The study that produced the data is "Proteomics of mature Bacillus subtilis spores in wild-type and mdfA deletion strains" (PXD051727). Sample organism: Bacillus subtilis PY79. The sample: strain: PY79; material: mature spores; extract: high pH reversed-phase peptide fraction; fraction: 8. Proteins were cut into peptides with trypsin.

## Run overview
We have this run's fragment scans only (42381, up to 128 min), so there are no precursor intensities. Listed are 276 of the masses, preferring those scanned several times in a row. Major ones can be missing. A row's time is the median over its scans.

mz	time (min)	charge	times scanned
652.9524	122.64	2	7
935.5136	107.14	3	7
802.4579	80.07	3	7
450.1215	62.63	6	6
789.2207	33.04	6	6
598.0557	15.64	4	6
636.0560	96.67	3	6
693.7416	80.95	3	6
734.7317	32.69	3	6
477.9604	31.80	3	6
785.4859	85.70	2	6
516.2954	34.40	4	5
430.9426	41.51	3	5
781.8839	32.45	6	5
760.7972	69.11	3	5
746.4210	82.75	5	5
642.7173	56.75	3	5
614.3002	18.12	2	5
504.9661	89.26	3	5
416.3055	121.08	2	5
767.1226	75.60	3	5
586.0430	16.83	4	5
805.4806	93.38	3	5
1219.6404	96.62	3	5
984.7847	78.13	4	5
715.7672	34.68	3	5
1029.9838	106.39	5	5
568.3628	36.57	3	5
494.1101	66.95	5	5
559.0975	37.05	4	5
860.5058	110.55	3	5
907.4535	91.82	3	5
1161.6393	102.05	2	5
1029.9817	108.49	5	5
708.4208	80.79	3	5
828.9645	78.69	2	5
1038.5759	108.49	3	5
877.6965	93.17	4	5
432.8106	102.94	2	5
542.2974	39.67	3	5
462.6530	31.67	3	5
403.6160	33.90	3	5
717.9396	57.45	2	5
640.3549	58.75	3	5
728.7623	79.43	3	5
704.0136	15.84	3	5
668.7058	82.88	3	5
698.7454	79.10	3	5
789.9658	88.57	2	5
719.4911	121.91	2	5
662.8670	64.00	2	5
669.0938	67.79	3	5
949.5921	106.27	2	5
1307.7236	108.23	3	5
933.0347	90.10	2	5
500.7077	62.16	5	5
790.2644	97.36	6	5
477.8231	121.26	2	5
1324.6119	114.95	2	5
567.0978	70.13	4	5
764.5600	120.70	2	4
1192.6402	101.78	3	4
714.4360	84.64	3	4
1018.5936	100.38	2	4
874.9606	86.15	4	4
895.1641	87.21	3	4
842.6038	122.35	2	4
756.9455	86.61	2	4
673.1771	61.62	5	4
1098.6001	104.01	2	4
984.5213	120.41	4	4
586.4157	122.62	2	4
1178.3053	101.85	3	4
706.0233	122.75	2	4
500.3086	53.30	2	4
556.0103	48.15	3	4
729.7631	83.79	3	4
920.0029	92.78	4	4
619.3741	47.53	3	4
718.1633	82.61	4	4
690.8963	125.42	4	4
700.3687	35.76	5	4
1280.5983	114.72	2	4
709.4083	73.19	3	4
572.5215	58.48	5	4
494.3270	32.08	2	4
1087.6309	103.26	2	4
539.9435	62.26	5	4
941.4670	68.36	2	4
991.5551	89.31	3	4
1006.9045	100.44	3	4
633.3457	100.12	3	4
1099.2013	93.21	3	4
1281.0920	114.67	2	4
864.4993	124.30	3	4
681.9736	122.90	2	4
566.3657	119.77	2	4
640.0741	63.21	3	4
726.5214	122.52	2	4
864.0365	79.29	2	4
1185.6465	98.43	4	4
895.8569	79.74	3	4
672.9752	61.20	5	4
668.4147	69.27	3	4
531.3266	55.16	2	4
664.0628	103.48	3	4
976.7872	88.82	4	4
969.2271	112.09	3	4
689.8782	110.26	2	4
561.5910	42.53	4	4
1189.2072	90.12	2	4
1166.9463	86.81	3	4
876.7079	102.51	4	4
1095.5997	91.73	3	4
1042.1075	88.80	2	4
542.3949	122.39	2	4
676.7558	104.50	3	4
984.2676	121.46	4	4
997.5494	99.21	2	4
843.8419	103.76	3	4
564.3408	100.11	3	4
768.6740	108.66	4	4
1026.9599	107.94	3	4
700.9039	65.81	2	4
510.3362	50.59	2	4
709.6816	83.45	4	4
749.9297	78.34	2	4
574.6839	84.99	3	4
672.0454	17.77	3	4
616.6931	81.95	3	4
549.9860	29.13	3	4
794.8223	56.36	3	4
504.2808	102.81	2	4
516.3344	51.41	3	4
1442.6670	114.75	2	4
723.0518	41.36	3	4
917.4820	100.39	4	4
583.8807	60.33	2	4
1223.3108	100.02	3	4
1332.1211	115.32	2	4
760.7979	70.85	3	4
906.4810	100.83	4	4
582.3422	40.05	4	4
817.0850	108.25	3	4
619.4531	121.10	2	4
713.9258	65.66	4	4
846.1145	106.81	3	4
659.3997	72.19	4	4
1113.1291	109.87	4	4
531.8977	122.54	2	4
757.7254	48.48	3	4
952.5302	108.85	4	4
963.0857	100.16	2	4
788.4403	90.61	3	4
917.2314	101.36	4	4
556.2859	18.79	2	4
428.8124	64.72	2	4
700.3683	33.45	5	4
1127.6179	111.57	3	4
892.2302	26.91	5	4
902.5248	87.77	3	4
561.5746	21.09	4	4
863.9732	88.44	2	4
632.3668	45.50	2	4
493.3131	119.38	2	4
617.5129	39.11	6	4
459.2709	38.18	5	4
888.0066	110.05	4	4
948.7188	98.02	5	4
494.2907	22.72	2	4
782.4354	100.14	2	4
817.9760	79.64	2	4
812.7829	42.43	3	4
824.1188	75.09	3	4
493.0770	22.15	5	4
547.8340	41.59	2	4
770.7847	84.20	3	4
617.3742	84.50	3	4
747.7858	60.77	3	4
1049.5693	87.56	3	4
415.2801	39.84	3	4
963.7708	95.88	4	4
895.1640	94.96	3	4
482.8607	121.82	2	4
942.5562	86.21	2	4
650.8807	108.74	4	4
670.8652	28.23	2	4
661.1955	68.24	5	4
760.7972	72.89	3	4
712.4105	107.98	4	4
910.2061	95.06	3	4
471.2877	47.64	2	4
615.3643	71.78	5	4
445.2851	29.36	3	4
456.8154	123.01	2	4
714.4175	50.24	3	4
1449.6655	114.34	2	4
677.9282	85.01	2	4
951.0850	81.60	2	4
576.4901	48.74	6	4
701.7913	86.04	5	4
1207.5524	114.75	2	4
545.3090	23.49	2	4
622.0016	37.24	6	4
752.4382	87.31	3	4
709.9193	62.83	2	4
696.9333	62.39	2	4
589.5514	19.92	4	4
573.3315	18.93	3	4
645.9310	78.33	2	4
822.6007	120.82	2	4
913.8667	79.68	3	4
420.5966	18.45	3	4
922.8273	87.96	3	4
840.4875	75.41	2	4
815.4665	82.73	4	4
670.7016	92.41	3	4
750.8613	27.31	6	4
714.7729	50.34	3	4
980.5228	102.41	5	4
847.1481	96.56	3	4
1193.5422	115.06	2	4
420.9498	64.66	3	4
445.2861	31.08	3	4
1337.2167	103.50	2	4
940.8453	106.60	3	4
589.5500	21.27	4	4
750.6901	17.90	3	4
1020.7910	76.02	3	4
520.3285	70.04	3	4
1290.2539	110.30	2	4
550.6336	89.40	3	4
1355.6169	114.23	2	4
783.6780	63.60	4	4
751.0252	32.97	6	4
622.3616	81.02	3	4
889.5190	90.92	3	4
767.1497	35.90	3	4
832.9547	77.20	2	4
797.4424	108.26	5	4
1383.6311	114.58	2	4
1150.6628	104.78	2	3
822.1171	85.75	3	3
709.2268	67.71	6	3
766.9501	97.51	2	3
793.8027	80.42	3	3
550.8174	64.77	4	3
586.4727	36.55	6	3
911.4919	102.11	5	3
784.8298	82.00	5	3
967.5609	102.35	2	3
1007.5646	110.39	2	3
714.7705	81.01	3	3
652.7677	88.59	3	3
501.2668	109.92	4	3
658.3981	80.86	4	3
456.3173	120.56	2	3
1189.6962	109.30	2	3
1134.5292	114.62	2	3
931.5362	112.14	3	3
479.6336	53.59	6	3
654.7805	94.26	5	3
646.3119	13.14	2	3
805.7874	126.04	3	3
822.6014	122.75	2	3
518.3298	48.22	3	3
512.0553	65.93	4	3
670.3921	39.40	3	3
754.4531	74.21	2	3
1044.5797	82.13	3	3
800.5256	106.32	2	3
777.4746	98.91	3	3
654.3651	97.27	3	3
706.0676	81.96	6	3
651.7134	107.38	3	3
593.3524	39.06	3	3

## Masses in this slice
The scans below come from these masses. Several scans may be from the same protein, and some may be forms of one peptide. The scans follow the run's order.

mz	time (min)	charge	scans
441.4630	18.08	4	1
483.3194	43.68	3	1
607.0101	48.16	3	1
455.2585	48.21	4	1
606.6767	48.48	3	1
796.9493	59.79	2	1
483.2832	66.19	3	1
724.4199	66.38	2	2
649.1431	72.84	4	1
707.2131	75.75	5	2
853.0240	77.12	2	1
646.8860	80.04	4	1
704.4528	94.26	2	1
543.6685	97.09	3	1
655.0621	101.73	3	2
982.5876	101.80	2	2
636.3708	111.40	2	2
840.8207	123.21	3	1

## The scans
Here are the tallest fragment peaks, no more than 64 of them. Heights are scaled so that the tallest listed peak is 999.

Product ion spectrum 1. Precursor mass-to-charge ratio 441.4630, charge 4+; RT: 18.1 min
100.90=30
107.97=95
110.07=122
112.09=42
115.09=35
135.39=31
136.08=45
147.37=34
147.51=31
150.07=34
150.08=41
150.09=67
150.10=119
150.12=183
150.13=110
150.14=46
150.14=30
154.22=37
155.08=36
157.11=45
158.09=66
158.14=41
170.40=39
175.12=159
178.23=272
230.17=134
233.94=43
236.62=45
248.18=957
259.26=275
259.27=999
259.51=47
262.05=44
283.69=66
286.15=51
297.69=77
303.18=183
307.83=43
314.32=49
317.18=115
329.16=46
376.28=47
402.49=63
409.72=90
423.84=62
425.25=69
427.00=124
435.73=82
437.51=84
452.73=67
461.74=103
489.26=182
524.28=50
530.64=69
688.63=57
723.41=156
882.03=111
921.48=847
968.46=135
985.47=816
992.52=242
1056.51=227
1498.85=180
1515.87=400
Ions assigned:
* 175.12 = y(1) +R
* 303.18 = y(3) +GA
* 489.26 = y(4) +W
* 297.69 = b(3)(2+) +[+229.1629]-RAH
* 723.41 = b(4) +E
* 435.73 = b(5)(2+) +M[+15.9949]
* 985.47 = b(6) +D
* 329.16 = b(6)(3+)
* 1056.51 = b(7) +A
* 157.11 = y(1)-H2O
* 158.09 = y(1)-NH3
* 286.15 = y(3)-NH3
* 236.62 = y(4)-NH3(2+)
* 921.48 = b(6)-CH4SO
* 968.46 = b(6)-NH3
* 992.52 = b(7)-CH4SO
* 110.07 = H immonium
* 112.09 = R-NH3 immonium
* 230.17 = intact tag
Putative peptide: [+229.1629]-RAHEM[+15.9949]DAAM[+15.9949]WGAR
Assignment confidence: 99%
Protein: Nicotinate phosphoribosyltransferase (pncB, O32090)

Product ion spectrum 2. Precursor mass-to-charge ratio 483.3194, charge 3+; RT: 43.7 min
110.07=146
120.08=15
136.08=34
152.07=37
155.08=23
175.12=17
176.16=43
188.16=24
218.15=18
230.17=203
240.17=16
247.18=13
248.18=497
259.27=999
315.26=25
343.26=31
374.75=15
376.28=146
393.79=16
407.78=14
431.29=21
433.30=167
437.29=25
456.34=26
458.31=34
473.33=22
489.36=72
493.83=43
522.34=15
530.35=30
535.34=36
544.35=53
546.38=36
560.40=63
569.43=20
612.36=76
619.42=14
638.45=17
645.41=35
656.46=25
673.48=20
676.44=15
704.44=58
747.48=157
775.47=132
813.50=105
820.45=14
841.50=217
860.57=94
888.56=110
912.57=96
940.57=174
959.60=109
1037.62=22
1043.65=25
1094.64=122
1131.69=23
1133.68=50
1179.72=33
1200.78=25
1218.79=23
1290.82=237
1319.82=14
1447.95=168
Ions assigned:
* 376.28 = y(1) +K[+229.1629]
* 489.36 = y(2) +L
* 560.40 = y(3) +A
* 343.26 = b(1) +[+229.1629]-L
* 456.34 = b(2) +L
* 888.56 = b(5) +FER
* 959.60 = b(6) +A
* 544.35 = y(7)-H2O(2+)
* 315.26 = a(1)
* 860.57 = a(5)
* 1447.95 = prec
* 120.08 = F immonium
* 230.17 = intact tag
Putative peptide: [+229.1629]-LLFERALK[+229.1629]
Assignment confidence: 70%
Protein: Uncharacterized protein (J5227_15595, A0A8I1WGX2), if the peptide is right

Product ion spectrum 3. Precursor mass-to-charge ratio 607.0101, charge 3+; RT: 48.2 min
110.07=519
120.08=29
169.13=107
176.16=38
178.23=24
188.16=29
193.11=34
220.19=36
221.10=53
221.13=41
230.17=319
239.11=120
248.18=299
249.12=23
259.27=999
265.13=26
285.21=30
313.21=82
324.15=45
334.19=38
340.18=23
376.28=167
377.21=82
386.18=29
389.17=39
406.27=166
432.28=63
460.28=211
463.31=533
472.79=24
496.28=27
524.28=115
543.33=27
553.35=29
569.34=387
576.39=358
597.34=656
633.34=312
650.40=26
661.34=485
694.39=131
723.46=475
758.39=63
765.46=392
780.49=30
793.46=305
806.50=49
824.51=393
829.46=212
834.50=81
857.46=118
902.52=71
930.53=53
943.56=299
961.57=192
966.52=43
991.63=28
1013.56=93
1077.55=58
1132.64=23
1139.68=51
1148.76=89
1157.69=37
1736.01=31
Ions assigned:
* 376.28 = y(1) +K[+229.1629]
* 463.31 = y(2) +S
* 576.39 = y(3) +I
* 723.46 = y(4) +F
* 824.51 = y(5) +T
* 961.57 = y(6) +H
* 1157.69 = y(8) +PV
* 377.21 = b(1) +[+229.1629]-M[+15.9949]
* 524.28 = b(2) +F
* 661.34 = b(3) +H
* 758.39 = b(4) +P
* 857.46 = b(5) +V
* 806.50 = y(5)-H2O
* 943.56 = y(6)-H2O
* 1139.68 = y(8)-H2O
* 460.28 = b(2)-CH4SO
* 597.34 = b(3)-CH4SO
* 694.39 = b(4)-CH4SO
* 793.46 = b(5)-CH4SO
* 1077.55 = b(7)-H2O
* 496.28 = a(2)
* 633.34 = a(3)
* 829.46 = a(5)
* 221.10 = internal HT-H2O
* 221.13 = internal TF-CO
* 239.11 = internal HT
* 249.12 = internal TF
* 334.19 = internal HPV
* 386.18 = internal HTF
* 110.07 = H immonium
* 120.08 = F immonium
* 230.17 = intact tag
Putative peptide: [+229.1629]-M[+15.9949]FHPVHTFISK[+229.1629] at M+1
Assignment confidence: 99%
Protein: Nicotinate phosphoribosyltransferase (pncB, O32090)

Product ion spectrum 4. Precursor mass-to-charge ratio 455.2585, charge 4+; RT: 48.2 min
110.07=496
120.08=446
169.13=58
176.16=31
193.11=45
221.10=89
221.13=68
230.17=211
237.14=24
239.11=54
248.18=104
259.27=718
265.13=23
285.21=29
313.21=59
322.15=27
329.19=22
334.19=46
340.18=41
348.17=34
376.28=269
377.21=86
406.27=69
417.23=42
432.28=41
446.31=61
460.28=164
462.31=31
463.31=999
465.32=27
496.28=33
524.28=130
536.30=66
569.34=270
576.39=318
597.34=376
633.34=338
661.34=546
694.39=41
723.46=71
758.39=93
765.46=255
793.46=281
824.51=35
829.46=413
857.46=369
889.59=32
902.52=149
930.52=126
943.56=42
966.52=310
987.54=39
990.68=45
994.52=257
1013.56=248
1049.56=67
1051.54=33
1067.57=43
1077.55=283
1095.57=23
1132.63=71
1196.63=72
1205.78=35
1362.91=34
Ions assigned:
* 376.28 = y(1) +K[+229.1629]
* 463.31 = y(2) +S
* 576.39 = y(3) +I
* 723.46 = y(4) +F
* 824.51 = y(5) +T
* 377.21 = b(1) +[+229.1629]-M[+15.9949]
* 524.28 = b(2) +F
* 661.34 = b(3) +H
* 758.39 = b(4) +P
* 857.46 = b(5) +V
* 994.52 = b(6) +H
* 1095.57 = b(7) +T
* 943.56 = y(6)-H2O
* 460.28 = b(2)-CH4SO
* 597.34 = b(3)-CH4SO
* 694.39 = b(4)-CH4SO
* 793.46 = b(5)-CH4SO
* 930.52 = b(6)-CH4SO
* 1077.55 = b(7)-H2O
* 496.28 = a(2)
* 633.34 = a(3)
* 829.46 = a(5)
* 966.52 = a(6)
* 1067.57 = a(7)
* 221.10 = internal HT-H2O
* 237.14 = internal VH
* 239.11 = internal HT
* 334.19 = internal HPV
* 110.07 = H immonium
* 120.08 = F immonium
* 230.17 = intact tag
Putative peptide: [+229.1629]-M[+15.9949]FHPVHTFISK[+229.1629]
Assignment confidence: 99%
Protein: Nicotinate phosphoribosyltransferase (pncB, O32090)

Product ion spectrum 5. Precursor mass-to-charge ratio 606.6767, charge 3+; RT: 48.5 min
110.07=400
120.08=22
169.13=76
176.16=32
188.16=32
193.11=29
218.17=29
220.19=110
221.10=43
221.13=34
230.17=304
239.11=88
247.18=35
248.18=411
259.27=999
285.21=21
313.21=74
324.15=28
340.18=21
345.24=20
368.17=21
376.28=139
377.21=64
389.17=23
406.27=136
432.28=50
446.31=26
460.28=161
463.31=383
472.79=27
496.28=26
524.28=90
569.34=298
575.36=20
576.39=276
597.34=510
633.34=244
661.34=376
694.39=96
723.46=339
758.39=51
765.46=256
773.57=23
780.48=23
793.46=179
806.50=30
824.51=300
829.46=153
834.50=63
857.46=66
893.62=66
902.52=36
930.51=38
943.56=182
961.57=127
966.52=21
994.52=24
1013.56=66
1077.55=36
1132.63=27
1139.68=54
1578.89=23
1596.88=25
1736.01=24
Same neutral mass as scan 4, in a different charge state and at about the same time. The peaks in common include that scan's b(4), b(5), b(6), y(1), y(2), y(3), y(4) and y(5).
Ions assigned:
* 376.28 = y(1) +K[+229.1629]
* 463.31 = y(2) +S
* 576.39 = y(3) +I
* 723.46 = y(4) +F
* 824.51 = y(5) +T
* 961.57 = y(6) +H
* 377.21 = b(1) +[+229.1629]-M[+15.9949]
* 524.28 = b(2) +F
* 661.34 = b(3) +H
* 758.39 = b(4) +P
* 857.46 = b(5) +V
* 994.52 = b(6) +H
* 806.50 = y(5)-H2O
* 943.56 = y(6)-H2O
* 1139.68 = y(8)-H2O
* 460.28 = b(2)-CH4SO
* 597.34 = b(3)-CH4SO
* 694.39 = b(4)-CH4SO
* 793.46 = b(5)-CH4SO
* 930.51 = b(6)-CH4SO
* 1077.55 = b(7)-H2O
* 496.28 = a(2)
* 633.34 = a(3)
* 829.46 = a(5)
* 966.52 = a(6)
* 221.10 = internal HT-H2O
* 239.11 = internal HT
* 110.07 = H immonium
* 120.08 = F immonium
* 230.17 = intact tag
Putative peptide: [+229.1629]-M[+15.9949]FHPVHTFISK[+229.1629]
Assignment confidence: 99%
Protein: Nicotinate phosphoribosyltransferase (pncB, O32090)

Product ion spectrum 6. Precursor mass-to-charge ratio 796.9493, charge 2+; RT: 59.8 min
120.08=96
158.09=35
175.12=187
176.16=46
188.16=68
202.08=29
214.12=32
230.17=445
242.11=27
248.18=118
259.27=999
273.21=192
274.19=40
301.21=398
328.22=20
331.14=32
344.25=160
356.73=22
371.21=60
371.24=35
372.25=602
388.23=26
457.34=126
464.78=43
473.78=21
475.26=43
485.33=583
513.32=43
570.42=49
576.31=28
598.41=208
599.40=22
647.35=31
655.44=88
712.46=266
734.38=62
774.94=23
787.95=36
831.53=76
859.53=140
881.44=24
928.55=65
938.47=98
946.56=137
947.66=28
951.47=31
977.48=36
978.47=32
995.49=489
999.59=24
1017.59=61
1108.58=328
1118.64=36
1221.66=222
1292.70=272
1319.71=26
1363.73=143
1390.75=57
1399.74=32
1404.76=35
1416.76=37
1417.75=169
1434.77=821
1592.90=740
Ions assigned:
* 175.12 = y(1) +R
* 274.19 = y(2) +V
* 388.23 = y(3) +N
* 475.26 = y(4) +S
* 576.31 = y(5) +T
* 647.35 = y(6) +A
* 734.38 = y(7) +S
* 881.44 = y(8) +F
* 938.47 = y(9) +G
* 995.49 = y(10) +G
* 1108.58 = y(11) +I
* 1221.66 = y(12) +L
* 1292.70 = y(13) +A
* 301.21 = b(1) +[+229.1629]-A
* 372.25 = b(2) +A
* 485.33 = b(3) +L
* 598.41 = b(4) +I
* 655.44 = b(5) +G
* 712.46 = b(6) +G
* 859.53 = b(7) +F
* 946.56 = b(8) +S
* 1017.59 = b(9) +A
* 1118.64 = b(10) +T
* 1319.71 = b(12) +SN
* 158.09 = y(1)-NH3
* 371.21 = y(3)-NH3
* 977.48 = y(10)-H2O
* 978.47 = y(10)-NH3
* 928.55 = b(8)-H2O
* 999.59 = b(9)-H2O
* 273.21 = a(1)
* 344.25 = a(2)
* 457.34 = a(3)
* 570.42 = a(4)
* 831.53 = a(7)
* 787.95 = prec-H2O(2+)
* 1592.90 = prec
* 202.08 = internal SN
* 214.12 = internal NV
* 120.08 = F immonium
* 230.17 = intact tag
Putative peptide: [+229.1629]-AALIGGFSATSNVR
Assignment confidence: 99%
Protein: Nicotinate phosphoribosyltransferase (pncB, O32090)

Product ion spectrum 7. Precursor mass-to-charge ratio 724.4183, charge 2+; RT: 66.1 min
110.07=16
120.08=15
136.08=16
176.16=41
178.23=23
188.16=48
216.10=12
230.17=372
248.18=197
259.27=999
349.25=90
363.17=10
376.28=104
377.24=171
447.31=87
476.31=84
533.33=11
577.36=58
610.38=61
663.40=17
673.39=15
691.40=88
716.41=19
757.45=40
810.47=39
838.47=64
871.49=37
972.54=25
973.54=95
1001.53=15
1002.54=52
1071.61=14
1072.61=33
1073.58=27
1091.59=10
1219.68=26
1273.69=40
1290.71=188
Ions assigned:
* 376.28 = y(1) +K[+229.1629]
* 447.31 = y(2) +A
* 610.38 = y(3) +Y
* 757.45 = y(4) +F
* 871.49 = y(5) +N
* 972.54 = y(6) +T
* 1071.61 = y(7) +V
* 377.24 = b(1) +[+229.1629]-F
* 476.31 = b(2) +V
* 577.36 = b(3) +T
* 691.40 = b(4) +N
* 838.47 = b(5) +F
* 1001.53 = b(6) +Y
* 673.39 = b(4)-H2O
* 349.25 = a(1)
* 663.40 = a(4)
* 810.47 = a(5)
* 973.54 = a(6)
* 363.17 = internal TNF
* 120.08 = F immonium
* 136.08 = Y immonium
* 230.17 = intact tag
Putative peptide: [+229.1629]-FVTNFYAK[+229.1629]
Assignment confidence: 99%
Protein: Nicotinate phosphoribosyltransferase (pncB, O32090)

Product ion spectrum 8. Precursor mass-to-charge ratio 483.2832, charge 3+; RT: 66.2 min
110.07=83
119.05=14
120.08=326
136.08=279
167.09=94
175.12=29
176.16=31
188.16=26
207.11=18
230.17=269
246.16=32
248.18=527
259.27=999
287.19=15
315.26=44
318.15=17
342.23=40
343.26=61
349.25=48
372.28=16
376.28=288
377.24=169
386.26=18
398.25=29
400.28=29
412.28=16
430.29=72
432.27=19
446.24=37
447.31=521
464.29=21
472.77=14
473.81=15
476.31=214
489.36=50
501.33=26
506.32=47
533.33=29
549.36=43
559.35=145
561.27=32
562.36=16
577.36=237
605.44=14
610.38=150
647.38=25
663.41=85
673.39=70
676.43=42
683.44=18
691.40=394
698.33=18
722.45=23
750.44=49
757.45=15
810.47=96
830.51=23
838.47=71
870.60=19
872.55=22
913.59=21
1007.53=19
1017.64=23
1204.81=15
The same neutral mass as scan 7, in a different charge state and at about the same time. The peaks in common include that scan's b(2), b(3), b(4), b(5), y(1), y(2), y(3) and y(4).
Ions assigned:
* 376.28 = y(1) +K[+229.1629]
* 447.31 = y(2) +A
* 610.38 = y(3) +Y
* 757.45 = y(4) +F
* 377.24 = b(1) +[+229.1629]-F
* 476.31 = b(2) +V
* 577.36 = b(3) +T
* 691.40 = b(4) +N
* 838.47 = b(5) +F
* 430.29 = y(2)-NH3
* 559.35 = b(3)-H2O
* 673.39 = b(4)-H2O
* 349.25 = a(1)
* 549.36 = a(3)
* 663.41 = a(4)
* 810.47 = a(5)
* 120.08 = F immonium
* 136.08 = Y immonium
* 230.17 = intact tag
Putative peptide: [+229.1629]-FVTNFYAK[+229.1629]
Assignment confidence: 99%
Protein: Nicotinate phosphoribosyltransferase (pncB, O32090)

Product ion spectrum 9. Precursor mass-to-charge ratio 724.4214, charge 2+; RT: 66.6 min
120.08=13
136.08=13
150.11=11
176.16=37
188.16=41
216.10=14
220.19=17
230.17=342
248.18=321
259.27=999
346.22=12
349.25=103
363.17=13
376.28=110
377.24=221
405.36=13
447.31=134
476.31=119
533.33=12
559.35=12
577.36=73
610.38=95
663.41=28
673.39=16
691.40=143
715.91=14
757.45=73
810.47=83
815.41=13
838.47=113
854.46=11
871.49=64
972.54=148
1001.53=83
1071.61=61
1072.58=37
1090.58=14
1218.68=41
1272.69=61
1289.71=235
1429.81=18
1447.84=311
Same neutral mass as scan 8, at another charge and at about the same time. The peaks in common include scan 8's b(2), b(3), b(4), b(5), y(1), y(2), y(3) and y(4).
Ions assigned:
* 376.28 = y(1) +K[+229.1629]
* 447.31 = y(2) +A
* 610.38 = y(3) +Y
* 757.45 = y(4) +F
* 871.49 = y(5) +N
* 972.54 = y(6) +T
* 1071.61 = y(7) +V
* 377.24 = b(1) +[+229.1629]-F
* 476.31 = b(2) +V
* 577.36 = b(3) +T
* 691.40 = b(4) +N
* 838.47 = b(5) +F
* 1001.53 = b(6) +Y
* 1072.58 = b(7) +A
* 854.46 = y(5)-NH3
* 559.35 = b(3)-H2O
* 673.39 = b(4)-H2O
* 349.25 = a(1)
* 663.41 = a(4)
* 810.47 = a(5)
* 715.91 = prec-NH3(2+)
* 1447.84 = prec
* 363.17 = internal TNF
* 120.08 = F immonium
* 136.08 = Y immonium
* 230.17 = intact tag
Putative peptide: [+229.1629]-FVTNFYAK[+229.1629]
Assignment confidence: 99%
Protein: Nicotinate phosphoribosyltransferase (pncB, O32090)

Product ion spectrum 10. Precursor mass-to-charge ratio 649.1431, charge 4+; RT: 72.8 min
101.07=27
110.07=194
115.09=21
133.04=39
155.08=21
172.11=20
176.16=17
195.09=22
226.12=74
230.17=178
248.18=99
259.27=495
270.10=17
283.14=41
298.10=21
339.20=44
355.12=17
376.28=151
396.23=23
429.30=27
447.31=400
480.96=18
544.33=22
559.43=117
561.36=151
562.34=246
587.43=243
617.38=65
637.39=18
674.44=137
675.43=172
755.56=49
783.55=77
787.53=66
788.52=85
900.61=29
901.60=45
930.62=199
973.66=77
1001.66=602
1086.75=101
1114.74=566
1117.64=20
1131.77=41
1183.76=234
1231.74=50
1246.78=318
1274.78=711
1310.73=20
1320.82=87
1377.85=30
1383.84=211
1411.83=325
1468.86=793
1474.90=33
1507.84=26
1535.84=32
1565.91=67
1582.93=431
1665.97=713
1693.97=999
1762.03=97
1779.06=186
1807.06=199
Ions assigned:
* 376.28 = y(1) +K[+229.1629]
* 447.31 = y(2) +A
* 561.36 = y(3) +N
* 674.44 = y(4) +I
* 787.53 = y(5) +L
* 900.61 = y(6) +L
* 587.43 = b(1) +[+229.1629]-K[+229.1629]
* 783.55 = b(3) +PV
* 930.62 = b(4) +F
* 1001.66 = b(5) +A
* 1114.74 = b(6) +I
* 1274.78 = b(7) +C[+57.0215]
* 1411.83 = b(8) +H
* 1468.86 = b(9) +G
* 1565.91 = b(10) +P
* 1693.97 = b(11) +Q
* 1807.06 = b(12) +L
* 429.30 = y(2)-H2O
* 544.33 = y(3)-NH3
* 559.43 = a(1)
* 755.56 = a(3)
* 973.66 = a(5)
* 1086.75 = a(6)
* 1246.78 = a(7)
* 1383.84 = a(8)
* 1665.97 = a(11)
* 1779.06 = a(12)
* 155.08 = internal GP
* 195.09 = internal HG
* 226.12 = internal PQ
* 270.10 = internal C[+57.0215]H-CO
* 283.14 = internal GPQ
* 298.10 = internal C[+57.0215]H
* 339.20 = internal PQL
* 355.12 = internal C[+57.0215]HG
* 396.23 = internal GPQL
* 101.07 = Q immonium
* 110.07 = H immonium
* 133.04 = C(cam) immonium
* 230.17 = intact tag
Putative peptide: [+229.1629]-K[+229.1629]PVFAIC[+57.0215]HGPQLLINAK[+229.1629]
Assignment confidence: 99%
Protein: General stress protein 18 (yfkM, P80876)

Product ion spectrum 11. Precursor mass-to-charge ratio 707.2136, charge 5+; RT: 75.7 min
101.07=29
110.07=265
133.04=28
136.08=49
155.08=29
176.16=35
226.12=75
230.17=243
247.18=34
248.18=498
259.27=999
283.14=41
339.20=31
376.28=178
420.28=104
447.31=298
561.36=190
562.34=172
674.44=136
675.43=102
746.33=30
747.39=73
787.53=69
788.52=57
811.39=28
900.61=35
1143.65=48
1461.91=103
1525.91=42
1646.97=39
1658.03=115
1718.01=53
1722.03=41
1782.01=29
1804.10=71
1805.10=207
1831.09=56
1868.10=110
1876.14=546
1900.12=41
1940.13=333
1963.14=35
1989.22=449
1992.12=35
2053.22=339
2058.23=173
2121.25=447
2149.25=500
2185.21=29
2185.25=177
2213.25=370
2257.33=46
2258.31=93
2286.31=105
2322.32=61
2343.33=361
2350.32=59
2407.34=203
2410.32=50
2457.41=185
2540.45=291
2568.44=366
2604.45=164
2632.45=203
Against scan 10, this peptide measures about 938.49 Da heavier. Shared peaks include that scan's y(1), y(2), y(3), y(4), y(5) and y(6). Shifted by that mass: that scan's b(1) to 1525.91 (b(7) here), b(3) to 1722.03 (b(9) here), b(5) to 1940.13 (b(11) here), b(6) to 2053.22 (b(12) here), b(7) to 2213.25 (b(13) here).
Ions assigned:
* 376.28 = y(1) +K[+229.1629]
* 447.31 = y(2) +A
* 561.36 = y(3) +N
* 674.44 = y(4) +I
* 787.53 = y(5) +L
* 900.61 = y(6) +L
* 811.39 = b(5)
* 1525.91 = b(7) +K[+229.1629]K[+229.1629]
* 1722.03 = b(9) +PV
* 1940.13 = b(11) +FA
* 2053.22 = b(12) +I
* 2213.25 = b(13) +C[+57.0215]
* 2350.32 = b(14) +H
* 2407.34 = b(15) +G
* 2632.45 = b(17) +PQ
* 747.39 = b(5)-CH4SO
* 1461.91 = b(7)-CH4SO
* 1658.03 = b(9)-CH4SO
* 1805.10 = b(10)-CH4SO
* 1876.14 = b(11)-CH4SO
* 1989.22 = b(12)-CH4SO
* 2149.25 = b(13)-CH4SO
* 2286.31 = b(14)-CH4SO
* 2343.33 = b(15)-CH4SO
* 2568.44 = b(17)-CH4SO
* 420.28 = a(2)
* 2185.25 = a(13)
* 2322.32 = a(14)
* 2604.45 = a(17)
* 283.14 = internal GPQ
* 339.20 = internal PQL
* 101.07 = Q immonium
* 110.07 = H immonium
* 133.04 = C(cam) immonium
* 230.17 = intact tag
Putative peptide: [+229.1629]-AFM[+15.9949]TDK[+229.1629]K[+229.1629]PVFAIC[+57.0215]HGPQLLINAK[+229.1629]
Assignment confidence: 99%
Protein: General stress protein 18 (yfkM, P80876)

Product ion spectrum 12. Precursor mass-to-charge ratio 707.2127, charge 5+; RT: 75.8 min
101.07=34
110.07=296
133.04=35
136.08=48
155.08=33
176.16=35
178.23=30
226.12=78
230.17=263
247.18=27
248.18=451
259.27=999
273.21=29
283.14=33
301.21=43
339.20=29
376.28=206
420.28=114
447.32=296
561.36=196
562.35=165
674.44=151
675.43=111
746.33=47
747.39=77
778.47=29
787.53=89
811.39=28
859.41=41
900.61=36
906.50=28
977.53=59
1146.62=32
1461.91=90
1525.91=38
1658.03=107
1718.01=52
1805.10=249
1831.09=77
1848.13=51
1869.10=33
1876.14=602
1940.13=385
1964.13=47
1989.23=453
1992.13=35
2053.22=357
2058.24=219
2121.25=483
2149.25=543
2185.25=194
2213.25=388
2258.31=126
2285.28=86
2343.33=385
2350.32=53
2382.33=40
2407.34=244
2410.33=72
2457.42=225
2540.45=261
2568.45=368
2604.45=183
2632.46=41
The same precursor as scan 11 and at about the same time. The peaks in common include that scan's b(15), b(17), y(1), y(2), y(3), y(4), y(5) and y(6).
Ions assigned:
* 376.28 = y(1) +K[+229.1629]
* 447.32 = y(2) +A
* 561.36 = y(3) +N
* 674.44 = y(4) +I
* 787.53 = y(5) +L
* 900.61 = y(6) +L
* 301.21 = b(1) +[+229.1629]-A
* 811.39 = b(5)
* 1525.91 = b(7) +K[+229.1629]K[+229.1629]
* 1869.10 = b(10) +PVF
* 1940.13 = b(11) +A
* 2053.22 = b(12) +I
* 2213.25 = b(13) +C[+57.0215]
* 2350.32 = b(14) +H
* 2407.34 = b(15) +G
* 2632.46 = b(17) +PQ
* 747.39 = b(5)-CH4SO
* 1461.91 = b(7)-CH4SO
* 1658.03 = b(9)-CH4SO
* 1805.10 = b(10)-CH4SO
* 1876.14 = b(11)-CH4SO
* 1989.23 = b(12)-CH4SO
* 2149.25 = b(13)-CH4SO
* 2343.33 = b(15)-CH4SO
* 2568.45 = b(17)-CH4SO
* 273.21 = a(1)
* 420.28 = a(2)
* 2185.25 = a(13)
* 2604.45 = a(17)
* 283.14 = internal GPQ
* 339.20 = internal PQL
* 101.07 = Q immonium
* 110.07 = H immonium
* 133.04 = C(cam) immonium
* 230.17 = intact tag
Putative peptide: [+229.1629]-AFM[+15.9949]TDK[+229.1629]K[+229.1629]PVFAIC[+57.0215]HGPQLLINAK[+229.1629]
Assignment confidence: 99%
Protein: General stress protein 18 (yfkM, P80876)

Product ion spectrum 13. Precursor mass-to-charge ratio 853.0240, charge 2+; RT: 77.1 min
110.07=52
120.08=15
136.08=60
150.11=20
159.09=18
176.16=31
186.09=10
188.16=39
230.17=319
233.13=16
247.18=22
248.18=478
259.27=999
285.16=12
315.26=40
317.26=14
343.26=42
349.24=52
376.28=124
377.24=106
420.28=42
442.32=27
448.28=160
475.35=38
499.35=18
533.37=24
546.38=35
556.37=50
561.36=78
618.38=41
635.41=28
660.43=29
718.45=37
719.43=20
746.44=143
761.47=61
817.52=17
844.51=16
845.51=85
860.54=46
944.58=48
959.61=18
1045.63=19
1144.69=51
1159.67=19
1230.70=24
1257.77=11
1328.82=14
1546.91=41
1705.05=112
Ions assigned:
* 376.28 = y(1) +K[+229.1629]
* 475.35 = y(2) +V
* 546.38 = y(3) +A
* 660.43 = y(4) +N
* 761.47 = y(5) +T
* 860.54 = y(6) +V
* 959.61 = y(7) +V
* 1144.69 = y(9) +GQ
* 1257.77 = y(10) +I
* 1328.82 = y(11) +A
* 377.24 = b(1) +[+229.1629]-F
* 448.28 = b(2) +A
* 561.36 = b(3) +I
* 618.38 = b(4) +G
* 746.44 = b(5) +Q
* 845.51 = b(6) +V
* 944.58 = b(7) +V
* 1045.63 = b(8) +T
* 1159.67 = b(9) +N
* 1230.70 = b(10) +A
* 349.24 = a(1)
* 420.28 = a(2)
* 533.37 = a(3)
* 718.45 = a(5)
* 817.52 = a(6)
* 844.51 = prec-NH3(2+)
* 1705.05 = prec
* 285.16 = internal GQV
* 120.08 = F immonium
* 230.17 = intact tag
Putative peptide: [+229.1629]-FAIGQVVTNAVK[+229.1629]
Assignment confidence: 99%
Protein: Sensor histidine kinase YxdK (yxdK, P42422)

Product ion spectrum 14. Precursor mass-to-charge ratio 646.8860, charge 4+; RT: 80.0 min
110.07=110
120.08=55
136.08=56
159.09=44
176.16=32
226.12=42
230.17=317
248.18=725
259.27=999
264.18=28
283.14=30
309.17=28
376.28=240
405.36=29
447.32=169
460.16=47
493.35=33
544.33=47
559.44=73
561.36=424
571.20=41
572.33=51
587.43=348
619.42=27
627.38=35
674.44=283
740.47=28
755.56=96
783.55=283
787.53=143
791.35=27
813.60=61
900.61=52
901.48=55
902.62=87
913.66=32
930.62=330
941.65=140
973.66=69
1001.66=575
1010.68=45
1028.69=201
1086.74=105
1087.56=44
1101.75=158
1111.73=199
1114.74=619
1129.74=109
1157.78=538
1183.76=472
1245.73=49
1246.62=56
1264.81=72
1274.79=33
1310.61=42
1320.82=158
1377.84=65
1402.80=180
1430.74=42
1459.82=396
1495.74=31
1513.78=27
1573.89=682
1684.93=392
Against scan 10, this peptide measures about 9.03 Da lighter. Recurring here: scan 10's b(5), b(6), y(1), y(2), y(3), y(4), y(5) and y(6). Moved by the same mass: scan 10's b(8) to 1402.80, b(9) to 1459.82, b(11) to 1684.93.
Ions assigned:
* 376.28 = y(1) +K[+229.1629]
* 447.32 = y(2) +A
* 561.36 = y(3) +N
* 674.44 = y(4) +I
* 787.53 = y(5) +L
* 900.61 = y(6) +L
* 587.43 = b(1) +[+229.1629]-K[+229.1629]
* 783.55 = b(3) +PV
* 930.62 = b(4) +F
* 1001.66 = b(5) +A
* 1114.74 = b(6) +I
* 1402.80 = b(8) +C[+47.9847]H
* 1459.82 = b(9) +G
* 1684.93 = b(11) +PQ
* 544.33 = y(3)-NH3
* 559.44 = a(1)
* 755.56 = a(3)
* 902.62 = a(4)
* 973.66 = a(5)
* 1086.74 = a(6)
* 226.12 = internal PQ
* 283.14 = internal GPQ
* 110.07 = H immonium
* 120.08 = F immonium
* 230.17 = intact tag
Putative peptide: [+229.1629]-K[+229.1629]PVFAIC[+47.9847]HGPQLLINAK[+229.1629]
Assignment confidence: 85%
Protein: General stress protein 18 (yfkM, P80876)

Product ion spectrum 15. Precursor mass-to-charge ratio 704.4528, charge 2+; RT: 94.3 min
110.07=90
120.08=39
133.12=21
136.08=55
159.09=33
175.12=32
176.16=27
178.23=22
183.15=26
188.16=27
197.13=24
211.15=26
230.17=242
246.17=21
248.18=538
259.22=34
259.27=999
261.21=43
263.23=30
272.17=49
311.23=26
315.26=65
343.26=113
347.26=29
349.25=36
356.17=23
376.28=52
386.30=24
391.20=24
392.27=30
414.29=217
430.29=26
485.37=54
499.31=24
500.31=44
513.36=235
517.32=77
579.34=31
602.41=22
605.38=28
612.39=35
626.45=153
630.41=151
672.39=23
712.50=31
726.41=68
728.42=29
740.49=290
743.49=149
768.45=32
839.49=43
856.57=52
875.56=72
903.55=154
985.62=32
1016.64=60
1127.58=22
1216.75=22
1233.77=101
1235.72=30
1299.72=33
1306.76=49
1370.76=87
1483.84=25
Ions assigned: none
Putative peptide: no peptide assigned

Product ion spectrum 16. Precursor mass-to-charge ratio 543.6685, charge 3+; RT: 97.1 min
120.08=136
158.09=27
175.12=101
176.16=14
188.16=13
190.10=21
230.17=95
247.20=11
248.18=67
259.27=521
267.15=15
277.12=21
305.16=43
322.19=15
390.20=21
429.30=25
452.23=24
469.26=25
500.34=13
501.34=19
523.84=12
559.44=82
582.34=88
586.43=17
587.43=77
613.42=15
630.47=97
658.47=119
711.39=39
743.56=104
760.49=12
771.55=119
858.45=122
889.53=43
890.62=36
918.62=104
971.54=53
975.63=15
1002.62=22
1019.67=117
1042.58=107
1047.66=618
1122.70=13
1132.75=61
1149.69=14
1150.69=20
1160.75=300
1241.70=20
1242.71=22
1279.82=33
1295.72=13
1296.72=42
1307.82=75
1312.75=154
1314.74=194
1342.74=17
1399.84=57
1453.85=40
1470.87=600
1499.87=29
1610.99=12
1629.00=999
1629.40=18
Ions assigned:
* 175.12 = y(1) +R
* 322.19 = y(2) +F
* 469.26 = y(3) +F
* 582.34 = y(4) +L
* 711.39 = y(5) +E
* 858.45 = y(6) +F
* 971.54 = y(7) +I
* 1042.58 = y(8) +A
* 587.43 = b(1) +[+229.1629]-K[+229.1629]
* 658.47 = b(2) +A
* 771.55 = b(3) +I
* 918.62 = b(4) +F
* 1047.66 = b(5) +E
* 1160.75 = b(6) +L
* 1307.82 = b(7) +F
* 158.09 = y(1)-NH3
* 305.16 = y(2)-NH3
* 452.23 = y(3)-NH3
* 559.44 = a(1)
* 630.47 = a(2)
* 743.56 = a(3)
* 890.62 = a(4)
* 1019.67 = a(5)
* 1132.75 = a(6)
* 1279.82 = a(7)
* 1629.00 = prec
* 277.12 = internal FE
* 390.20 = internal IFE
* 120.08 = F immonium
* 230.17 = intact tag
Putative peptide: [+229.1629]-K[+229.1629]AIFELFFR
Assignment confidence: 99%
Protein: Nicotinate phosphoribosyltransferase (pncB, O32090)

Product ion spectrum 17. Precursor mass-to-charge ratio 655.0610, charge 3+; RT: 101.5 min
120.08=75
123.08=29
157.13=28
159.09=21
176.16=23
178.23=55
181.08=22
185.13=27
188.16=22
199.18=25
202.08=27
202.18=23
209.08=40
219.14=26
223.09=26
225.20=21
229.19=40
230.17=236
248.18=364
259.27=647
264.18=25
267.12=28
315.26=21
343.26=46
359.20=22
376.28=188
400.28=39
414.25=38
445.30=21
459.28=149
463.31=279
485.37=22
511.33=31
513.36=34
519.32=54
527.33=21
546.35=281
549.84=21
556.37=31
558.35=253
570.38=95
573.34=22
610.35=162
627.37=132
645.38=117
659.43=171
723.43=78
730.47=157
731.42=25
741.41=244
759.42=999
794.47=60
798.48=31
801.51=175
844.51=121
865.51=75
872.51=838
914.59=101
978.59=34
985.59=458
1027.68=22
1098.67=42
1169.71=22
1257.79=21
Ions assigned:
* 376.28 = y(1) +K[+229.1629]
* 463.31 = y(2) +S
* 610.35 = y(3) +M[+15.9949]
* 723.43 = y(4) +I
* 794.47 = y(5) +A
* 865.51 = y(6) +A
* 978.59 = y(7) +I
* 459.28 = b(3) +[+229.1629]-ASA
* 558.35 = b(4) +V
* 645.38 = b(5) +S
* 759.42 = b(6) +N
* 872.51 = b(7) +I
* 985.59 = b(8) +L
* 1098.67 = b(9) +I
* 1169.71 = b(10) +A
* 445.30 = y(2)-H2O
* 546.35 = y(3)-CH4SO
* 659.43 = y(4)-CH4SO
* 730.47 = y(5)-CH4SO
* 801.51 = y(6)-CH4SO
* 914.59 = y(7)-CH4SO
* 1027.68 = y(8)-CH4SO
* 627.37 = b(5)-H2O
* 741.41 = b(6)-H2O
* 731.42 = a(6)
* 844.51 = a(7)
* 157.13 = internal IA-CO
* 185.13 = internal IA
* 202.08 = internal SN
* 230.17 = intact tag
Putative peptide: [+229.1629]-ASAVSNILIAAIM[+15.9949]SK[+229.1629]
Assignment confidence: 99%
Protein: Homoserine kinase (thrB, P04948)

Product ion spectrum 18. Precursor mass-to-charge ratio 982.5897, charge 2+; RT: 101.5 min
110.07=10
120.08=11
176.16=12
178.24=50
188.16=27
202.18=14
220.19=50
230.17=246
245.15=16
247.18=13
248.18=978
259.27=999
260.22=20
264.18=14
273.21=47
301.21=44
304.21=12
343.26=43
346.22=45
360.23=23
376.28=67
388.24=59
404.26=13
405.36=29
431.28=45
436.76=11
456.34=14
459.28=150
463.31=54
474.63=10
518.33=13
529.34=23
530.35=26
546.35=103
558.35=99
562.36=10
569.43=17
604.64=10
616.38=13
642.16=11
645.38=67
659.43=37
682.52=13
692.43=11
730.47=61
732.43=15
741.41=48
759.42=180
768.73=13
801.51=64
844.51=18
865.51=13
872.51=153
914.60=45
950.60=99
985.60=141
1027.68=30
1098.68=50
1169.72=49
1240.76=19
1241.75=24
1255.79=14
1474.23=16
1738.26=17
Ions assigned:
* 376.28 = y(1) +K[+229.1629]
* 463.31 = y(2) +S
* 865.51 = y(6)
* 301.21 = b(1) +[+229.1629]-A
* 388.24 = b(2) +S
* 459.28 = b(3) +A
* 558.35 = b(4) +V
* 645.38 = b(5) +S
* 759.42 = b(6) +N
* 872.51 = b(7) +I
* 985.60 = b(8) +L
* 1098.68 = b(9) +I
* 1169.72 = b(10) +A
* 1240.76 = b(11) +A
* 546.35 = y(3)-CH4SO
* 659.43 = y(4)-CH4SO
* 730.47 = y(5)-CH4SO
* 801.51 = y(6)-CH4SO
* 914.60 = y(7)-CH4SO
* 1027.68 = y(8)-CH4SO
* 741.41 = b(6)-H2O
* 273.21 = a(1)
* 431.28 = a(3)
* 530.35 = a(4)
* 844.51 = a(7)
* 230.17 = intact tag
Putative peptide: [+229.1629]-ASAVSNILIAAIM[+15.9949]SK[+229.1629] at M+1
Assignment confidence: 99%
Protein: Homoserine kinase (thrB, P04948)

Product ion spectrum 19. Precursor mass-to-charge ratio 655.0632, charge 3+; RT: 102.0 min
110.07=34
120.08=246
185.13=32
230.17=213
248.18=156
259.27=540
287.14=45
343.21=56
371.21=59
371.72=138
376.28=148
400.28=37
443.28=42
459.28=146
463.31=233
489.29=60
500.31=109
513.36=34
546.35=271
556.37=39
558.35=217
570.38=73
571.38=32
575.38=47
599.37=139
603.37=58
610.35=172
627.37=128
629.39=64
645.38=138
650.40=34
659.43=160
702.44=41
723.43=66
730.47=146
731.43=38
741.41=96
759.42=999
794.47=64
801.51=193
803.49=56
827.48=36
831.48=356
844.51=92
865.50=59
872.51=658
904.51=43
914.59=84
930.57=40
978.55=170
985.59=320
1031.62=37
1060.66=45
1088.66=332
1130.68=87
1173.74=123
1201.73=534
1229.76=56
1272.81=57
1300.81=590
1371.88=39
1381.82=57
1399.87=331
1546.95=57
The same precursor as scan 17. The peaks in common include that scan's b(7), b(8), y(1), y(2), y(3), y(4), y(5) and y(6).
Ions assigned:
* 376.28 = y(1) +K[+229.1629]
* 463.31 = y(2) +S
* 610.35 = y(3) +M[+15.9949]
* 723.43 = y(4) +I
* 794.47 = y(5) +A
* 865.50 = y(6) +A
* 459.28 = b(3) +[+229.1629]-ASA
* 558.35 = b(4) +V
* 645.38 = b(5) +S
* 759.42 = b(6) +N
* 872.51 = b(7) +I
* 985.59 = b(8) +L
* 546.35 = y(3)-CH4SO
* 659.43 = y(4)-CH4SO
* 730.47 = y(5)-CH4SO
* 801.51 = y(6)-CH4SO
* 914.59 = y(7)-CH4SO
* 627.37 = b(5)-H2O
* 741.41 = b(6)-H2O
* 731.43 = a(6)
* 844.51 = a(7)
* 185.13 = internal IA
* 230.17 = intact tag
Putative peptide: [+229.1629]-ASAVSNILIAAIM[+15.9949]SK[+229.1629]
Assignment confidence: 99%
Protein: Homoserine kinase (thrB, P04948)

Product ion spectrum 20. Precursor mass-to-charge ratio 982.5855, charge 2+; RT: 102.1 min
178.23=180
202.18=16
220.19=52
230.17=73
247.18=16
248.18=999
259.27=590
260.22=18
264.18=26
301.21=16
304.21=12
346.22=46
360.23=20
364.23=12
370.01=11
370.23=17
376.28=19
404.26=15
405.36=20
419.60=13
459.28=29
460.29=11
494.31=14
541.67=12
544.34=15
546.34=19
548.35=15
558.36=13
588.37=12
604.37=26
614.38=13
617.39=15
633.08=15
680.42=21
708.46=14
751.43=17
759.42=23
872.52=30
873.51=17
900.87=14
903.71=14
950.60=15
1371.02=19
Ions assigned:
* 376.28 = y(1) +K[+229.1629]
* 546.34 = y(8)(2+)
* 301.21 = b(1) +[+229.1629]-A
* 459.28 = b(3) +SA
* 558.36 = b(4) +V
* 759.42 = b(6) +SN
* 872.52 = b(7) +I
* 370.23 = b(2)-H2O
* 230.17 = intact tag
Putative peptide: [+229.1629]-ASAVSNILIAAIM[+15.9949]SK[+229.1629] at M+1
Assignment confidence: 45%
Protein: Homoserine kinase (thrB, P04948), if the peptide is right

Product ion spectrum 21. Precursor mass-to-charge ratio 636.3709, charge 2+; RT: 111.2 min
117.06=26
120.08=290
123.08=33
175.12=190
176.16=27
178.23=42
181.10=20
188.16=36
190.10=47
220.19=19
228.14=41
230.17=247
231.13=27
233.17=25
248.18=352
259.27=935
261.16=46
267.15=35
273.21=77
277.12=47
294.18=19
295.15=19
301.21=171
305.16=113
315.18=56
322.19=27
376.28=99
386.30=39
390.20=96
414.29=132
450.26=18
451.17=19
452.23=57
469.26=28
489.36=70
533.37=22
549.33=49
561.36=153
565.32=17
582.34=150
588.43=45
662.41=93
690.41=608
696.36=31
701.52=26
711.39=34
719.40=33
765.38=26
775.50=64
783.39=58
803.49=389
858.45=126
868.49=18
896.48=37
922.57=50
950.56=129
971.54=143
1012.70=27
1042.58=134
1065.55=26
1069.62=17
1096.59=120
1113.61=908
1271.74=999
Relative to scan 16, this peptide measures about 357.26 Da lighter. Recurring here: scan 16's y(1), y(2), y(3), y(4), y(5), y(6) and y(7). Shifted by that mass: scan 16's b(2) to 301.21 (b(1) here), b(3) to 414.29 (b(2) here), b(4) to 561.36 (b(3) here), b(5) to 690.41 (b(4) here), b(6) to 803.49 (b(5) here).
Ions assigned:
* 175.12 = y(1) +R
* 322.19 = y(2) +F
* 469.26 = y(3) +F
* 582.34 = y(4) +L
* 711.39 = y(5) +E
* 858.45 = y(6) +F
* 971.54 = y(7) +I
* 301.21 = b(1) +[+229.1629]-A
* 414.29 = b(2) +I
* 561.36 = b(3) +F
* 690.41 = b(4) +E
* 803.49 = b(5) +L
* 950.56 = b(6) +F
* 305.16 = y(2)-NH3
* 452.23 = y(3)-NH3
* 565.32 = y(4)-NH3
* 273.21 = a(1)
* 386.30 = a(2)
* 533.37 = a(3)
* 662.41 = a(4)
* 775.50 = a(5)
* 922.57 = a(6)
* 1271.74 = prec
* 390.20 = internal IFE
* 120.08 = F immonium
* 230.17 = intact tag
Putative peptide: [+229.1629]-AIFELFFR
Assignment confidence: 99%
Protein: Nicotinate phosphoribosyltransferase (pncB, O32090)

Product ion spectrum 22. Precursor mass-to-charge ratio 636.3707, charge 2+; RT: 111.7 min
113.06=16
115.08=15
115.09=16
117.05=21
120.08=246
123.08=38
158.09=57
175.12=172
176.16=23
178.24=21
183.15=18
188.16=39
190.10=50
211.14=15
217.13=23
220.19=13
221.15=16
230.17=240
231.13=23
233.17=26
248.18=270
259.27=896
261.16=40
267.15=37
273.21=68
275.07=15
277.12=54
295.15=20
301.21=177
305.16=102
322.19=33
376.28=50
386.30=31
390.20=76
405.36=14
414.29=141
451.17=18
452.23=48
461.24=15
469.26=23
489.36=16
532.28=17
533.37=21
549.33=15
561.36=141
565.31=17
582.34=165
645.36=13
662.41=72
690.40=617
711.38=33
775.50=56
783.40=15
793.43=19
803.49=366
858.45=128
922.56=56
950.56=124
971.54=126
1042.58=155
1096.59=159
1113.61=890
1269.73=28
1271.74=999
The same precursor as scan 21. Shared peaks include scan 21's b(6), y(1), y(2), y(3), y(4), y(5), y(6) and y(7).
Ions assigned:
* 175.12 = y(1) +R
* 322.19 = y(2) +F
* 469.26 = y(3) +F
* 582.34 = y(4) +L
* 711.38 = y(5) +E
* 858.45 = y(6) +F
* 971.54 = y(7) +I
* 301.21 = b(1) +[+229.1629]-A
* 414.29 = b(2) +I
* 561.36 = b(3) +F
* 690.40 = b(4) +E
* 803.49 = b(5) +L
* 950.56 = b(6) +F
* 158.09 = y(1)-NH3
* 305.16 = y(2)-NH3
* 452.23 = y(3)-NH3
* 565.31 = y(4)-NH3
* 273.21 = a(1)
* 386.30 = a(2)
* 533.37 = a(3)
* 662.41 = a(4)
* 775.50 = a(5)
* 922.56 = a(6)
* 1271.74 = prec
* 390.20 = internal IFE
* 120.08 = F immonium
* 230.17 = intact tag
Putative peptide: [+229.1629]-AIFELFFR
Assignment confidence: 99%
Protein: Nicotinate phosphoribosyltransferase (pncB, O32090)

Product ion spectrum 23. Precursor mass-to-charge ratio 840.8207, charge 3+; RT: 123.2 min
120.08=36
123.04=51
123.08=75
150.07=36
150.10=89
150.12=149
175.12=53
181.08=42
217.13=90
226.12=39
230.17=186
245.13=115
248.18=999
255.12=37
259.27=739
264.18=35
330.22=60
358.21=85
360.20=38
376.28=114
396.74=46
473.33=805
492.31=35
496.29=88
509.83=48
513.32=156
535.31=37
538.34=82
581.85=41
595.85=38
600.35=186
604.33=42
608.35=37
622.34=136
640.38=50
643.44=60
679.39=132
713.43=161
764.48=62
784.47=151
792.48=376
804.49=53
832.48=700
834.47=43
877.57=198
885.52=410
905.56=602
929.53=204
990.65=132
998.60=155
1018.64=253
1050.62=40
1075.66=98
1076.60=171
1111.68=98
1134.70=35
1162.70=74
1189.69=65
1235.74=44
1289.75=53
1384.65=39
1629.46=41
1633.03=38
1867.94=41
Ions assigned:
* 376.28 = y(1) +K[+229.1629]
* 473.33 = y(2) +P
* 643.44 = y(4) +GI
* 535.31 = b(3) +[+229.1629]-SFA
* 622.34 = b(4) +S
* 832.48 = b(6) +PL
* 929.53 = b(7) +P
* 1076.60 = b(8) +F
* 1189.69 = b(9) +I
* 608.35 = y(9)-NH3(2+)
* 604.33 = b(4)-H2O
* 804.49 = a(6)
* 358.21 = internal LPF
* 120.08 = F immonium
* 230.17 = intact tag
Putative peptide: [+229.1629]-SFASPLPFIVISELM[+15.9949]GIPK[+229.1629]
Assignment confidence: 99%
Protein: Polyketide biosynthesis cytochrome P450 PksS (pksS, O31785)

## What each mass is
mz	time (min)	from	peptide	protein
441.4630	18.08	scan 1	[+229.1629]-RAHEM[+15.9949]DAAM[+15.9949]WGAR	pncB
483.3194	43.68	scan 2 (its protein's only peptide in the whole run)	[+229.1629]-LLFERALK[+229.1629] (uncertain)	Uncharacterized protein (A0A8I1WGX2), if the peptide is right (rests on one peptide)
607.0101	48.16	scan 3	[+229.1629]-M[+15.9949]FHPVHTFISK[+229.1629] at M+1	pncB
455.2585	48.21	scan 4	[+229.1629]-M[+15.9949]FHPVHTFISK[+229.1629]	pncB
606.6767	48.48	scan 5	[+229.1629]-M[+15.9949]FHPVHTFISK[+229.1629]	pncB
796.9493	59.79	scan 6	[+229.1629]-AALIGGFSATSNVR	pncB
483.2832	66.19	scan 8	[+229.1629]-FVTNFYAK[+229.1629]	pncB
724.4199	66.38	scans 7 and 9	[+229.1629]-FVTNFYAK[+229.1629]	pncB
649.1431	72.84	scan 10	[+229.1629]-K[+229.1629]PVFAIC[+57.0215]HGPQLLINAK[+229.1629]	yfkM
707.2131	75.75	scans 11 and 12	[+229.1629]-AFM[+15.9949]TDK[+229.1629]K[+229.1629]PVFAIC[+57.0215]HGPQLLINAK[+229.1629]	yfkM
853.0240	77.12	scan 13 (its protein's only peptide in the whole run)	[+229.1629]-FAIGQVVTNAVK[+229.1629]	yxdK (rests on one peptide)
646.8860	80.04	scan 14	[+229.1629]-K[+229.1629]PVFAIC[+47.9847]HGPQLLINAK[+229.1629]	yfkM
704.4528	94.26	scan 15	unknown	-
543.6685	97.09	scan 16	[+229.1629]-K[+229.1629]AIFELFFR	pncB
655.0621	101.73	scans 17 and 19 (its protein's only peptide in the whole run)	[+229.1629]-ASAVSNILIAAIM[+15.9949]SK[+229.1629]	thrB (rests on one peptide)
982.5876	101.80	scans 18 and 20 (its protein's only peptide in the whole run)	[+229.1629]-ASAVSNILIAAIM[+15.9949]SK[+229.1629] at M+1	thrB (rests on one peptide)
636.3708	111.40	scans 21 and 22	[+229.1629]-AIFELFFR	pncB
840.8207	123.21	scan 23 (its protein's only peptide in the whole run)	[+229.1629]-SFASPLPFIVISELM[+15.9949]GIPK[+229.1629]	pksS (rests on one peptide)

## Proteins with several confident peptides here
- Scans 1, 3, 4, 5, 6, 7, 8, 9, 16, 21 and 22: 6 peptides of Nicotinate phosphoribosyltransferase (pncB, O32090). These scans cover residues 35-43, 165-191 and 396-414 of its 490 residues.
- Scans 10, 11, 12 and 14: 2 peptides of General stress protein 18 (yfkM, P80876). These scans cover residues 92-114 of its 172 residues.